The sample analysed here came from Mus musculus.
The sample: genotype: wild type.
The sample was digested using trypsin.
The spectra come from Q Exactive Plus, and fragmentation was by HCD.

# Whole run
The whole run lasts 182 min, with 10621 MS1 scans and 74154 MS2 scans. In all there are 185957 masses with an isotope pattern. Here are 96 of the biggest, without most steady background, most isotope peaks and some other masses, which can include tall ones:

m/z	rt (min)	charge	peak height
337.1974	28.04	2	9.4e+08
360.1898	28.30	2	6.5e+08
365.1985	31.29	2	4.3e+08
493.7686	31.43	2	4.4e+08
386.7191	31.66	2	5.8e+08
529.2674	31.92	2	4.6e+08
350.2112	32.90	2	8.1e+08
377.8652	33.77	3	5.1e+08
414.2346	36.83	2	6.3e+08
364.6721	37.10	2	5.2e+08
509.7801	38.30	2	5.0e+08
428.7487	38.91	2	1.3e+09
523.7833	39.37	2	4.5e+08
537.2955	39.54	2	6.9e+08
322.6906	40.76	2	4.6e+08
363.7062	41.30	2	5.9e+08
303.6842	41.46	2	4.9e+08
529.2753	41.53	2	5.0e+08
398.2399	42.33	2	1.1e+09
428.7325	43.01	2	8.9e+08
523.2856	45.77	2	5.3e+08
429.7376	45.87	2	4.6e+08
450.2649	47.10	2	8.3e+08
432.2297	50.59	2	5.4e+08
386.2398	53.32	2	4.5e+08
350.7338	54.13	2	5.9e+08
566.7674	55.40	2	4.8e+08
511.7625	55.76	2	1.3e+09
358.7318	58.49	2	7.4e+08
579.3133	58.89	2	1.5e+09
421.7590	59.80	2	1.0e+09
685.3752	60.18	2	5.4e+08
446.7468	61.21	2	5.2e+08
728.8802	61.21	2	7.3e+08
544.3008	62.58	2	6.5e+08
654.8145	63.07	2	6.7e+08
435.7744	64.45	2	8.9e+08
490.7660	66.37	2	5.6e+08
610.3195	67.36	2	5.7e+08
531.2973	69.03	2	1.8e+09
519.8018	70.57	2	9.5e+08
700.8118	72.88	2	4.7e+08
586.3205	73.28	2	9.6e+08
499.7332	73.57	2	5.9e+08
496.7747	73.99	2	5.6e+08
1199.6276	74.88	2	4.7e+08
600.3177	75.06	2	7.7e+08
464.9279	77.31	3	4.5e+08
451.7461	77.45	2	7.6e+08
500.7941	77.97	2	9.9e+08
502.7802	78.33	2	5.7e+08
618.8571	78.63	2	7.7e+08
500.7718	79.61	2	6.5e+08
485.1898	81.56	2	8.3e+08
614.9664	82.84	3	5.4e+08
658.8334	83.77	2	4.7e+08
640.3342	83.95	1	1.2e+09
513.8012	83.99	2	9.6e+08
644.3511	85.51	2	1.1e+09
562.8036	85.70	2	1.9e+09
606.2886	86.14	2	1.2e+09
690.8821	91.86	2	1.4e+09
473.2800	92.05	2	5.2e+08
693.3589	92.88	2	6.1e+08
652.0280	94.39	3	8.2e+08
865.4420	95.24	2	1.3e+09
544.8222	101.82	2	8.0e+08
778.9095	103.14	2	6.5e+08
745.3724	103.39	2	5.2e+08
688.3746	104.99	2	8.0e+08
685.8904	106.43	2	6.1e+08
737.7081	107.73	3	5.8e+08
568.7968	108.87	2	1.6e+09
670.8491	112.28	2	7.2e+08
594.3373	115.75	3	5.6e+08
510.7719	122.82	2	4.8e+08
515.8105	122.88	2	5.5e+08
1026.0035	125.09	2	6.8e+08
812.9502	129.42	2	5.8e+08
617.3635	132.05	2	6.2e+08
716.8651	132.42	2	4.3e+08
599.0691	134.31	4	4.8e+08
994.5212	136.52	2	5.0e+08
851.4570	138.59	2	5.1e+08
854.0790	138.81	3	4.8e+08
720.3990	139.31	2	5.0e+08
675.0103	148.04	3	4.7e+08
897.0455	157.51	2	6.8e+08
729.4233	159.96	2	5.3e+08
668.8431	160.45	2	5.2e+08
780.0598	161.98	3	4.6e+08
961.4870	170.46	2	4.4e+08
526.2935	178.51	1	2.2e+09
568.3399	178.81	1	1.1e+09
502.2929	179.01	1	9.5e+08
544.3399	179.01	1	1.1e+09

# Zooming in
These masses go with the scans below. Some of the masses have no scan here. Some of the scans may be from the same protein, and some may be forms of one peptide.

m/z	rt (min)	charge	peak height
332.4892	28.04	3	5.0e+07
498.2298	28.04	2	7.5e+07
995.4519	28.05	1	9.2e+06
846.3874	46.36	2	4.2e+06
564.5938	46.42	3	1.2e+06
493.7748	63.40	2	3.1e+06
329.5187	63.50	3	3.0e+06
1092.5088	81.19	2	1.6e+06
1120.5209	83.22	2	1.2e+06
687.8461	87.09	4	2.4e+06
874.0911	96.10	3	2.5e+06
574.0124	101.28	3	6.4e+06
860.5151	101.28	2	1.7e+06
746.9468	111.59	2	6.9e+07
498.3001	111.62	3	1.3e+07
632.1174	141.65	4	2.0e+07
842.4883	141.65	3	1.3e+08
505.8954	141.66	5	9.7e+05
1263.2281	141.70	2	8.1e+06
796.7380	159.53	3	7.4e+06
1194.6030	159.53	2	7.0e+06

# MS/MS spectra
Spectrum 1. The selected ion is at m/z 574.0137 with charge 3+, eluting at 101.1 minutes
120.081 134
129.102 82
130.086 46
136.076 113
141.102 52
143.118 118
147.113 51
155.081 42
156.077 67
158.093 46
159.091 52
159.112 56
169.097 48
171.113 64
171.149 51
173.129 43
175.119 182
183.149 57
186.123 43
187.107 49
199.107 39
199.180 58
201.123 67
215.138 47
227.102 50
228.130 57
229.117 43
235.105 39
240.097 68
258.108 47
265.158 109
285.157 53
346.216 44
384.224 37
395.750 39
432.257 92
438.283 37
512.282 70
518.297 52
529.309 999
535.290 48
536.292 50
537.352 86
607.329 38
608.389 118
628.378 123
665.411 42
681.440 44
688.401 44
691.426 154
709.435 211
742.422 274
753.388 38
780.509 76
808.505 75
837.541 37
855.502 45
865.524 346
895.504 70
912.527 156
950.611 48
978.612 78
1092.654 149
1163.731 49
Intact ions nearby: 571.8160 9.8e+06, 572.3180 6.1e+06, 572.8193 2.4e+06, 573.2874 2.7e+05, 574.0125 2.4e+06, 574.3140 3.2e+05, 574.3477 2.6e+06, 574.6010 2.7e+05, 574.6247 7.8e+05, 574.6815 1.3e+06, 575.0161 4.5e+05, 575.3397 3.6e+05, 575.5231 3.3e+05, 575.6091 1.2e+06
Fragment annotation:
175.119 → y1+ +R
432.257 → y4+ +ASV
529.309 → y5+ +P
265.158 → y5++
628.378 → y6+ +V
742.422 → y7+ +N
855.502 → y8+ +L
912.527 → y9+ +G
438.283 → b4+
537.352 → b5+ +V
608.389 → b6+ +A
709.435 → b7+ +T
808.505 → b8+ +V
865.524 → b9+ +G
978.612 → b10+ +L
1092.654 → b11+ +N
158.093 → y1-NH3+
512.282 → y5-NH3+
895.504 → y9-NH3+
691.426 → b7-H2O+
346.216 → b7-H2O++
395.750 → b8-H2O++
681.440 → a7+
780.509 → a8+
950.611 → a10+
141.102 → internal-PA-CO
143.118 → internal-VA-CO
159.112 → internal-SV-CO
169.097 → internal-PA
171.113 → internal-VA
173.129 → internal-TV-CO
187.107 → internal-SV
201.123 → internal-TV
285.157 → internal-GLN
384.224 → internal-VGLN
Leading candidate: ARPLVATVGLNVPASVR
How sure: secure

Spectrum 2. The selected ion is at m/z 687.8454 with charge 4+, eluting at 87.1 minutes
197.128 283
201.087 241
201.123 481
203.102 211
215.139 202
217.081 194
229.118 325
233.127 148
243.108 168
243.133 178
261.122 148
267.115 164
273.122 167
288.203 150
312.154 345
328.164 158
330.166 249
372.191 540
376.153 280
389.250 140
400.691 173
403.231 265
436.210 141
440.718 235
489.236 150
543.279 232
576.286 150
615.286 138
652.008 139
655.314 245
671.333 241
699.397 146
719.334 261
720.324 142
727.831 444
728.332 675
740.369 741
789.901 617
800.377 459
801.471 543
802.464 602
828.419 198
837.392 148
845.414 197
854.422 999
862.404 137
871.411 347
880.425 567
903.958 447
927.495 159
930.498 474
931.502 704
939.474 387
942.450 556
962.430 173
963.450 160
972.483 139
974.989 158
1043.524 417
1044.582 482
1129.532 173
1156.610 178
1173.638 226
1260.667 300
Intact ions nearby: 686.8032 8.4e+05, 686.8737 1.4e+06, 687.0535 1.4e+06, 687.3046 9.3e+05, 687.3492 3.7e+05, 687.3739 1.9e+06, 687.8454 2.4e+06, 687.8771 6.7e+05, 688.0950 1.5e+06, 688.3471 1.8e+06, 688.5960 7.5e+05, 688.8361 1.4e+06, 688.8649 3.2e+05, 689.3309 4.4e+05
Fragment annotation:
403.231 → y3+ +LDR
655.314 → y5+ +HD
328.164 → y5++
880.425 → y7+ +PQ
440.718 → y7++
576.286 → y9++ +RD
740.369 → y12++ +SQL
789.901 → y13++ +V
854.422 → y14++ +E
903.958 → y15++ +V
939.474 → y16++ +A
974.989 → y17++ +A
543.279 → b4+
671.333 → b5+ +Q
800.377 → b6+ +E
400.691 → b6++
871.411 → b7+ +A
436.210 → b7++
942.450 → b8+ +A
273.122 → y2-NH3+
845.414 → y14-H2O++
Leading candidate: K[+57.0215]EIDQEAAVEVSQLRDPQHDLDR
How sure: uncertain
Could also be: KE[+57.0215]IDQEAAVEVSQLRDPQHDLDR (outside chance); KEID[+57.0215]QEAAVEVSQLRDPQHDLDR (outside chance); [+57.0215]-KEIDQEAAVEVSQLRDPQHDLDR (outside chance)
Same sequence; the site is what is uncertain.

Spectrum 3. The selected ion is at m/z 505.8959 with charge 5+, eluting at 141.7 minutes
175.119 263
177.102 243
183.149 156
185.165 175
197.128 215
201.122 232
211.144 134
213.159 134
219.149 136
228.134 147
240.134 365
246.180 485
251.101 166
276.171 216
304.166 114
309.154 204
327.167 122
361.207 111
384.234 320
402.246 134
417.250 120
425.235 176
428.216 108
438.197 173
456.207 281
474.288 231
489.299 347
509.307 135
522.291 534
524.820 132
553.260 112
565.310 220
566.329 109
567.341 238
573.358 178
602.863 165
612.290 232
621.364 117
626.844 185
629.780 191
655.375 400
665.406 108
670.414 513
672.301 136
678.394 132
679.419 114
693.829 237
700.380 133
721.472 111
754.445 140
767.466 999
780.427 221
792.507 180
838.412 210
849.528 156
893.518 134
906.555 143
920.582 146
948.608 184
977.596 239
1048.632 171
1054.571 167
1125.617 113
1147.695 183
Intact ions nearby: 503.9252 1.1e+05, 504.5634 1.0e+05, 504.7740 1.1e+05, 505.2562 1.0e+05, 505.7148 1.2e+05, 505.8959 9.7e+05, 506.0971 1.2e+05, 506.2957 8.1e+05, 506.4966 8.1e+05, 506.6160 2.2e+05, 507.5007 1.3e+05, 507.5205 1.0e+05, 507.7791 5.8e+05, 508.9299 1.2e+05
Fragment annotation:
246.180 → y2+ +VK
361.207 → y3+ +D
474.288 → y4+ +L
573.358 → y5+ +V
670.414 → y6+ +P
767.466 → y7+ +P
384.234 → y7++
1054.571 → y10+ +ASE
1125.617 → y11+ +A
228.134 → b3+ +GVA
948.608 → b10+
567.341 → b12++ +QG
602.863 → b13++ +A
780.427 → y16-H2O++
893.518 → y18-H2O++
240.134 → internal-PAA
327.167 → internal-PAAS
425.235 → internal-PVLD
456.207 → internal-PAASE
509.307 → internal-PLLQG
522.291 → internal-PPVLD
553.260 → internal-PAASEP
Leading candidate: GVAGALRPLLQGAVPAASEPPVLDVK
How sure: probable

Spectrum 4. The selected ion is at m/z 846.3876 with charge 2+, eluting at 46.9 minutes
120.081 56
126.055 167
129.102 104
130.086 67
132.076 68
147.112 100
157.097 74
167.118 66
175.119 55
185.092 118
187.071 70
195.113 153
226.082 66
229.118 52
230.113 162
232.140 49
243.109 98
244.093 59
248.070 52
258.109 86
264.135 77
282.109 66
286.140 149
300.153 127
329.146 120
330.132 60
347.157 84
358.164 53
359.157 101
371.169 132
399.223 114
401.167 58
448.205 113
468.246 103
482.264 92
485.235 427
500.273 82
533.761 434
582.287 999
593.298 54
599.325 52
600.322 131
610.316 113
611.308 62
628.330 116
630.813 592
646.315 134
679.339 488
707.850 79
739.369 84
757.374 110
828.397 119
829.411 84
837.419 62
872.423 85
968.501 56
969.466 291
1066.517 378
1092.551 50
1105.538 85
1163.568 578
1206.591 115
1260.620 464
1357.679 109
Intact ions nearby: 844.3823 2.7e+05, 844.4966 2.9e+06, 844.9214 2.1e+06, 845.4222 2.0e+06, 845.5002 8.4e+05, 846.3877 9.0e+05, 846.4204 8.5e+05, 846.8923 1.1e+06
Fragment annotation:
175.119 → y1+ +R
232.140 → y2+ +G
646.315 → y6+
969.466 → y9+ +PPE
485.235 → y9++
1066.517 → y10+ +P
533.761 → y10++
1163.568 → y11+ +P
582.287 → y11++
1260.620 → y12+ +P
630.813 → y12++
1357.679 → y13+ +P
679.339 → y13++
248.070 → b2+ +SC[+57.0215]
157.097 → internal-SP-CO
167.118 → internal-PP-CO
185.092 → internal-SP
187.071 → internal-EG
195.113 → internal-PP
286.140 → internal-PTS
Leading candidate: SC[+57.0215]SPPPPPPEPTSEGR
How sure: secure

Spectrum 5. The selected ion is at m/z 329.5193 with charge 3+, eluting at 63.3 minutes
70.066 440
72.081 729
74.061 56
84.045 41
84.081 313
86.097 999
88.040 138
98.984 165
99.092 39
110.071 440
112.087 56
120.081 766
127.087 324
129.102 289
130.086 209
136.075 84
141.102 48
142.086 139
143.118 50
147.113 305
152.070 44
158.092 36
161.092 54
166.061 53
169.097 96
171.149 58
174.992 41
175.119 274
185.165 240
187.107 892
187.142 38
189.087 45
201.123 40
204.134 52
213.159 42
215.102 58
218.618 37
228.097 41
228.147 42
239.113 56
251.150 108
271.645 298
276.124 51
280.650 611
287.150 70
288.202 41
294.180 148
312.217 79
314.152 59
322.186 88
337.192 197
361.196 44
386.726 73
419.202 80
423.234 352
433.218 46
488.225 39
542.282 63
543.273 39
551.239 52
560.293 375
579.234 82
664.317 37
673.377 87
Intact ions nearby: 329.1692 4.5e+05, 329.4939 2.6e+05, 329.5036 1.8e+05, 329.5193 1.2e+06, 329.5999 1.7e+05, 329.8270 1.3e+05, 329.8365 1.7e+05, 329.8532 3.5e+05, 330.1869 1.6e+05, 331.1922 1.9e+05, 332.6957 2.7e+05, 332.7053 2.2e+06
Fragment annotation:
175.119 → y1+ +R
322.186 → y2+ +F
423.234 → y3+ +T
560.293 → y4+ +H
280.650 → y4++
673.377 → y5+ +L
337.192 → y5++
386.726 → y6++ +V
215.102 → b2+ +DV
158.092 → y1-NH3+
542.282 → y4-H2O+
271.645 → y4-H2O++
88.040 → a1+
187.107 → a2+
185.165 → internal-VL-CO
213.159 → internal-VL
239.113 → internal-HT
251.150 → internal-LH
72.081 → imm(V)
74.061 → imm(T)
86.097 → imm(L/I)
110.071 → imm(H)
112.087 → imm(R-NH3)
120.081 → imm(F)
Leading candidate: DVVLHTFR
How sure: secure

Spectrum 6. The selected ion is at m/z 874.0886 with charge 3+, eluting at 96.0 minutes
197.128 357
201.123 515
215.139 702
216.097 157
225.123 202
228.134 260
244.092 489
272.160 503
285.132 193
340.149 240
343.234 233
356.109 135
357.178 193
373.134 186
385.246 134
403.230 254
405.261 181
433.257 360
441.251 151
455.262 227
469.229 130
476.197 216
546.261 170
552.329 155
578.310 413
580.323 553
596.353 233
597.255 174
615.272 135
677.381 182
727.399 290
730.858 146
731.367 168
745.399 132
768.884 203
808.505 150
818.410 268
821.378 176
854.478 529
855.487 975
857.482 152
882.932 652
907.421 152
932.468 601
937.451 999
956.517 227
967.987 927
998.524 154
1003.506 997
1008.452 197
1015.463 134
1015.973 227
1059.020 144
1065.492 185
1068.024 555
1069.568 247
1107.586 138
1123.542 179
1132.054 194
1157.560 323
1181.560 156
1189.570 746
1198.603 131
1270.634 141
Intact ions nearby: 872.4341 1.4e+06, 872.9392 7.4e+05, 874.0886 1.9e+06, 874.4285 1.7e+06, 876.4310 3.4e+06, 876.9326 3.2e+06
Fragment annotation:
403.230 → y3+ +LDR
937.451 → y7+
469.229 → y7++
768.884 → y12++
818.410 → y13++ +V
882.932 → y14++ +E
932.468 → y15++ +V
967.987 → y16++ +A
1003.506 → y17++ +A
1068.024 → y18++ +E
1132.054 → y19++ +Q
1189.570 → y20++ +D
615.272 → b5+
1059.020 → y18-H2O++
1123.542 → y19-NH3++
225.123 → b2-H2O+
340.149 → b3-H2O+
597.255 → b5-H2O+
1157.560 → b20-NH3++
215.139 → a2+
216.097 → internal-SQ
244.092 → internal-DQ
357.178 → internal-IDQ
373.134 → internal-DQE
Leading candidate: EIDQEAAVEVSQLRDPQH[+57.0215]DLDR
How sure: favoured
Could also be: EIDQEAAVEVSQLRDPQHD[+57.0215]LDR (outside chance)
Same sequence; the site is what is uncertain.

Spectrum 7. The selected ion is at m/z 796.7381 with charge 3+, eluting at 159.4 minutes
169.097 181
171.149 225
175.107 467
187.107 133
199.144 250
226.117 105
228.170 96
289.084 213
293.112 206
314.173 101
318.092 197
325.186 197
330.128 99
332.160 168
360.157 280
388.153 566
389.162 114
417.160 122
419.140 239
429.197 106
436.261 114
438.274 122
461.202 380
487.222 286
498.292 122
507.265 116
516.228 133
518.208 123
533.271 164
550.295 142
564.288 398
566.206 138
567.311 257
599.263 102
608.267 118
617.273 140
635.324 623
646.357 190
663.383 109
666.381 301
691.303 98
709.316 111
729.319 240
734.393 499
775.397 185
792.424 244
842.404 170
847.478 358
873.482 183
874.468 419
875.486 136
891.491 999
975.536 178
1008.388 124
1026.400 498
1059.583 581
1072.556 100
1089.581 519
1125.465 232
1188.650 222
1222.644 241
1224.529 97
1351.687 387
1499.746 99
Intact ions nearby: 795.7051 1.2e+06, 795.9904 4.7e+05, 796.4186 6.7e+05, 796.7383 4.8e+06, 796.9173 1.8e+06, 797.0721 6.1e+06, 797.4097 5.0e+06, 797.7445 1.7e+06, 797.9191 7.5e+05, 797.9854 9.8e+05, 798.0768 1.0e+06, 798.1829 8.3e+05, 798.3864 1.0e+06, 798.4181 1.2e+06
Fragment annotation:
175.107 → y2+ +VG
226.117 → b3+ +GPA
436.261 → b5+ +PL
550.295 → b6+ +N
663.383 → b7+ +L
792.424 → b8+ +E
891.491 → b9+ +V
1059.583 → b11+ +PA
1222.644 → b12+ +Y
1351.687 → b13+ +E
533.271 → b6-NH3+
646.357 → b7-NH3+
775.397 → b8-NH3+
873.482 → b9-H2O+
874.468 → b9-NH3+
314.173 → internal-DVV
318.092 → internal-SDD
325.186 → internal-PLN
330.128 → internal-DDV
332.160 → internal-PAY
417.160 → internal-SDDV
419.140 → internal-TSDD
429.197 → internal-DDVV
438.274 → internal-PLNL
461.202 → internal-PAYE
567.311 → internal-PLNLE
608.267 → internal-PAYEF
666.381 → internal-PLNLEV
709.316 → internal-PAYEFT
Leading candidate: GPAPLNLEVPAYEFTSDDVVVVG
How sure: probable

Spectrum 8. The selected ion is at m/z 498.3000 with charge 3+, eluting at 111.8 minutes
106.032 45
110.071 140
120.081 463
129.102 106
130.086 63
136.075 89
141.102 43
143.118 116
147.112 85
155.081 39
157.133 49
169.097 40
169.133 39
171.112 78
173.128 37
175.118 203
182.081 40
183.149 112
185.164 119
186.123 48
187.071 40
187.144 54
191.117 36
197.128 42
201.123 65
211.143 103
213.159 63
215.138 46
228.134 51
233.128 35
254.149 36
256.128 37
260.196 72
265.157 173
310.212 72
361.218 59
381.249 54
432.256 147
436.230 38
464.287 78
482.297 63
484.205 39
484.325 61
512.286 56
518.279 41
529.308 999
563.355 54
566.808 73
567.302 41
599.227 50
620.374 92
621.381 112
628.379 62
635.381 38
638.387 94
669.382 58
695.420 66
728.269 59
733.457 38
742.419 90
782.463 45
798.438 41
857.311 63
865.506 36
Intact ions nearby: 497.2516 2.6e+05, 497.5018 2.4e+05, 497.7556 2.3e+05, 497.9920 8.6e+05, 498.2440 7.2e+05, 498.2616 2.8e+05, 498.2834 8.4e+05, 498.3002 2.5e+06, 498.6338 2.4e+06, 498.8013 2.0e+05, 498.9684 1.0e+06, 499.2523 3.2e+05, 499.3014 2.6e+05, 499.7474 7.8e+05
Against scan 1, this peptide measures about 227.14 Da lighter. Shared peaks include scan 1's y1+, y4+, y5+, y5++, y6+ and y7+. Moved by the same mass: that scan's b4+ to 211.143 (b2+ here), b5+ to 310.212 (b3+ here), b6+ to 381.249 (b4+ here), b7+ to 482.297 (b5+ here), b9+ to 638.387 (b7+ here).
Fragment annotation:
175.118 → y1+ +R
361.218 → y3+ +SV
432.256 → y4+ +A
529.308 → y5+ +P
265.157 → y5++
628.379 → y6+ +V
742.419 → y7+ +N
211.143 → b2+ +PL
310.212 → b3+ +V
381.249 → b4+ +A
482.297 → b5+ +T
638.387 → b7+ +VG
865.506 → b9+ +LN
512.286 → y5-NH3+
464.287 → b5-H2O+
563.355 → b6-H2O+
620.374 → b7-H2O+
733.457 → b8-H2O+
183.149 → a2+
141.102 → internal-PA-CO
143.118 → internal-VA-CO
169.097 → internal-PA
169.133 → internal-VP-CO
171.112 → internal-VA
173.128 → internal-TV-CO
185.164 → internal-LV-CO
197.128 → internal-VP
201.123 → internal-TV
213.159 → internal-LV
228.134 → internal-LN
256.128 → internal-PAS
Leading candidate: PLVATVGLNVPASVR
How sure: secure

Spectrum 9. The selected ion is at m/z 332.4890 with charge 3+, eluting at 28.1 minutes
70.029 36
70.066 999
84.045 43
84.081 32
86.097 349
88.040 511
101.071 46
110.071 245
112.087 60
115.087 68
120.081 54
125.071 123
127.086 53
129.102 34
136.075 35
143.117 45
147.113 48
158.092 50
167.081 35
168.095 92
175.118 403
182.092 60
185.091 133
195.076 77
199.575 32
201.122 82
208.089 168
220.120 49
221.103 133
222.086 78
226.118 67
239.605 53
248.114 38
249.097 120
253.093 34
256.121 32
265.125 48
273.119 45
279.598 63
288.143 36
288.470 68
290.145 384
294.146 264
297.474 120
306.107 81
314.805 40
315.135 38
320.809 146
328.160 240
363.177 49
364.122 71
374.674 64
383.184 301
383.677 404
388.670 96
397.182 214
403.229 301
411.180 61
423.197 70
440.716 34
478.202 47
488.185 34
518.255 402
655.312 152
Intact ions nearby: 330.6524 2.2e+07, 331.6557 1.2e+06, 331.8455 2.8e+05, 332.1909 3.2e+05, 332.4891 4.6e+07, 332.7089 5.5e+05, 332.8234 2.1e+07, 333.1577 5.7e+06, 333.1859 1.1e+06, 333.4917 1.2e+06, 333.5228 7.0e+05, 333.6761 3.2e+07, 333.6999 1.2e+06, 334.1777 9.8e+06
Fragment annotation:
175.118 → y1+ +R
290.145 → y2+ +D
403.229 → y3+ +L
518.255 → y4+ +D
655.312 → y5+ +H
328.160 → y5++
440.716 → y7++ +PQ
294.146 → y7+++
478.202 → b4+
239.605 → b4++
158.092 → y1-NH3+
273.119 → y2-NH3+
383.184 → y6-H2O++
383.677 → y6-NH3++
195.076 → b2-H2O+
88.040 → a1+
185.091 → a2+
226.118 → internal-PQ
253.093 → internal-HD
363.177 → internal-PQH
70.066 → imm(P)
84.045 → imm(Q-NH3)
86.097 → imm(L/I)
101.071 → imm(Q)
110.071 → imm(H)
112.087 → imm(R-NH3)
Leading candidate: DPQHDLDR
How sure: secure

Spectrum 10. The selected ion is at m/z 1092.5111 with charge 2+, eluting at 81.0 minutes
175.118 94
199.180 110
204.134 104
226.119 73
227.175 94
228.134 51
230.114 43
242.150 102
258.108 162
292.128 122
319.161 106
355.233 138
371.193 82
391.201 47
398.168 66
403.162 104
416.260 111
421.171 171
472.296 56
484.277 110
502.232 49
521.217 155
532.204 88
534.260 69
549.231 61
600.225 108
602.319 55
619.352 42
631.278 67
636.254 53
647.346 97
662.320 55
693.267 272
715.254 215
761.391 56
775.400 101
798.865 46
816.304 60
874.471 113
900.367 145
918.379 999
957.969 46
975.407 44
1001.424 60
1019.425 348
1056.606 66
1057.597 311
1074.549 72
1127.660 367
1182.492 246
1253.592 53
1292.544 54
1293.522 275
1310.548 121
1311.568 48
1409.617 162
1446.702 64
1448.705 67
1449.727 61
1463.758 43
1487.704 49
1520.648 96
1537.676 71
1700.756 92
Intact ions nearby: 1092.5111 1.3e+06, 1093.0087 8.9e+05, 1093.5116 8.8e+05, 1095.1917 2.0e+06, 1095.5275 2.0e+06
Fragment annotation:
204.134 → y2+ +GK
319.161 → y3+ +D
521.217 → y5+ +SD
636.254 → y6+ +D
693.267 → y7+ +G
918.379 → y9+ +PQ
1019.425 → y10+ +T
1182.492 → y11+ +Y
1310.548 → y12+ +Q
1409.617 → y13+ +V
1537.676 → y14+ +Q
1700.756 → y15+ +Y
227.175 → b2+ +IL
355.233 → b3+ +Q
484.277 → b4+ +E
647.346 → b5+ +Y
775.400 → b6+ +Q
874.471 → b7+ +V
900.367 → y9-H2O+
1001.424 → y10-H2O+
1292.544 → y12-H2O+
1293.522 → y12-NH3+
1520.648 → y14-NH3+
199.180 → a2+
226.119 → internal-PQ
228.134 → internal-QV
230.114 → internal-QE-CO
242.150 → internal-LQ
258.108 → internal-QE
292.128 → internal-YQ
371.193 → internal-LQE
398.168 → internal-PQGD
403.162 → internal-QEY-H2O
421.171 → internal-QEY
534.260 → internal-LQEY
549.231 → internal-QEYQ
600.225 → internal-PQGDSD
Leading candidate: ILQEYQVQYTPQGDSDDGK
How sure: secure

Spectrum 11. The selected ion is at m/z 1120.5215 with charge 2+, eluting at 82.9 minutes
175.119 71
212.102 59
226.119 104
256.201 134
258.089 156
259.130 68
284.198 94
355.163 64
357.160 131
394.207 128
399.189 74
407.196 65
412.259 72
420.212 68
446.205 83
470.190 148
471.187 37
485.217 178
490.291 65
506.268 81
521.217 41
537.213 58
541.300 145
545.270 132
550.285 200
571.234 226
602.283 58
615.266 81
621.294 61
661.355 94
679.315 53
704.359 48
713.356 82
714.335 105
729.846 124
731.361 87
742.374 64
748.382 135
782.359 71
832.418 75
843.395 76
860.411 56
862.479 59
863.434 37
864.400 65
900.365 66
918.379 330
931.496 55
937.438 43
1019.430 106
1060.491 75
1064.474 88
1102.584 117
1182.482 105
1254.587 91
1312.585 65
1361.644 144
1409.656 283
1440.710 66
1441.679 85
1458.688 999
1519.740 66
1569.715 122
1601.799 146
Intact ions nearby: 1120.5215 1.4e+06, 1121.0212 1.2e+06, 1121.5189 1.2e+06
Fragment annotation:
420.212 → y4+
679.315 → y6+ +MQ
864.400 → y8+ +NA
1064.474 → y10+ +EA
1361.644 → y13+ +PTV
1458.688 → y14+ +P
729.846 → y14++
843.395 → y16++ +VQ
782.359 → b7+
1440.710 → y14-H2O+
1441.679 → y14-NH3+
1569.715 → y15-NH3+
537.213 → b5-H2O+
1060.491 → b10-NH3+
357.160 → internal-PC[+57.0215]V
485.217 → internal-PC[+57.0215]VQ
Leading candidate: EPAPC[+57.0215]VQPPTVEANAMQTGDK
How sure: probable

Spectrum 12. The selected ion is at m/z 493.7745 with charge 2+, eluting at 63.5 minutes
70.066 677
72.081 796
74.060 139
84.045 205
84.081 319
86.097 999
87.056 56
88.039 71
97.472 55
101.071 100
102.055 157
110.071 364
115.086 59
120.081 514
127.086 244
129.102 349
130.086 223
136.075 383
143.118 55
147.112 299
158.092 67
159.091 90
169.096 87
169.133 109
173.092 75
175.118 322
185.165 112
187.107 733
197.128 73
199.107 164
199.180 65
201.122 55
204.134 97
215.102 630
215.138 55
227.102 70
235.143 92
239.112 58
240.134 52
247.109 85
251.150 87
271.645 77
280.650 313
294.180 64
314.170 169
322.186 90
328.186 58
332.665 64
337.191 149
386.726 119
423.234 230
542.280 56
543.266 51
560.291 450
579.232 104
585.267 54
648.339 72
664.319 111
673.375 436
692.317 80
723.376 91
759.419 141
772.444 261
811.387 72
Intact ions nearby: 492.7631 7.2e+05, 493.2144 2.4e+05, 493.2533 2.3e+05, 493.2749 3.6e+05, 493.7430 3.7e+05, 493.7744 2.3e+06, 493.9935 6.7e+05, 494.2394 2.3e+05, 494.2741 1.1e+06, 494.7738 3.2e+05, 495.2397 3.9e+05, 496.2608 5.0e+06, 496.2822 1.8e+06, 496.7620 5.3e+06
The same neutral mass as scan 5, at another charge and at about the same time. The peaks in common include scan 5's y1+, y2+, y3+, y4+, y4++, y5+, y5++ and y6++.
Fragment annotation:
175.118 → y1+ +R
322.186 → y2+ +F
423.234 → y3+ +T
560.291 → y4+ +H
280.650 → y4++
673.375 → y5+ +L
337.191 → y5++
772.444 → y6+ +V
386.726 → y6++
215.102 → b2+ +DV
314.170 → b3+ +V
158.092 → y1-NH3+
542.280 → y4-H2O+
543.266 → y4-NH3+
271.645 → y4-H2O++
328.186 → y5-H2O++
88.039 → a1+
187.107 → a2+
239.112 → internal-HT
251.150 → internal-LH
72.081 → imm(V)
74.060 → imm(T)
86.097 → imm(L/I)
110.071 → imm(H)
120.081 → imm(F)
Leading candidate: DVVLHTFR
How sure: secure

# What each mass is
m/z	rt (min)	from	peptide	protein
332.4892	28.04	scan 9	DPQHDLDR	Uqcrfs1
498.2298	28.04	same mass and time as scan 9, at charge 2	DPQHDLDR	Uqcrfs1
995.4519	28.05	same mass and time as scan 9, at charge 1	DPQHDLDR	Uqcrfs1
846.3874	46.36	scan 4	SC[+57.0215]SPPPPPPEPTSEGR	Bcas1
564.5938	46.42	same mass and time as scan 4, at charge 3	SC[+57.0215]SPPPPPPEPTSEGR	Bcas1
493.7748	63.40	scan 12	DVVLHTFR	Hdhd3
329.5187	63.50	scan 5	DVVLHTFR	Hdhd3
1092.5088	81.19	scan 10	ILQEYQVQYTPQGDSDDGK	Gls
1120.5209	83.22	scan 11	EPAPC[+57.0215]VQPPTVEANAMQTGDK	Bcas1
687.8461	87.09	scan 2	K[+57.0215]EIDQEAAVEVSQLRDPQHDLDR (uncertain)	Uqcrfs1, if the peptide is right
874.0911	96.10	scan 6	EIDQEAAVEVSQLRDPQH[+57.0215]DLDR (uncertain)	Uqcrfs1, if the peptide is right
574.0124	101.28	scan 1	ARPLVATVGLNVPASVR	Uqcrfs1
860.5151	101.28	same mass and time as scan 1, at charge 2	ARPLVATVGLNVPASVR	Uqcrfs1
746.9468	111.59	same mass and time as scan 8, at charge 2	PLVATVGLNVPASVR	Uqcrfs1
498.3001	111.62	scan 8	PLVATVGLNVPASVR	Uqcrfs1
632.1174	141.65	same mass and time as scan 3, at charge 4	GVAGALRPLLQGAVPAASEPPVLDVK	Uqcrfs1
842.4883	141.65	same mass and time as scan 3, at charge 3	GVAGALRPLLQGAVPAASEPPVLDVK	Uqcrfs1
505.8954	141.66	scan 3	GVAGALRPLLQGAVPAASEPPVLDVK	Uqcrfs1
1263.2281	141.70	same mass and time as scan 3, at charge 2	GVAGALRPLLQGAVPAASEPPVLDVK	Uqcrfs1
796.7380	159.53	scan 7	GPAPLNLEVPAYEFTSDDVVVVG	Uqcrfs1
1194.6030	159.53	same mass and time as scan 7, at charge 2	GPAPLNLEVPAYEFTSDDVVVVG	Uqcrfs1

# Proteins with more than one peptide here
- Scans 1, 3, 7, 8 and 9: 5 peptides of Cytochrome b-c1 complex subunit Rieske, mitochondrial (Uqcrfs1, Q9CR68). These scans cover residues 21-46, 61-77, 197-204 and 252-274 of its 274 residues. Scans 2 and 6 may belong here too.
- Scans 4 and 11: 2 peptides of Breast carcinoma-amplified sequence 1 homolog (Bcas1, Q80YN3). These scans cover residues 388-403 and 570-590 of its 633 residues.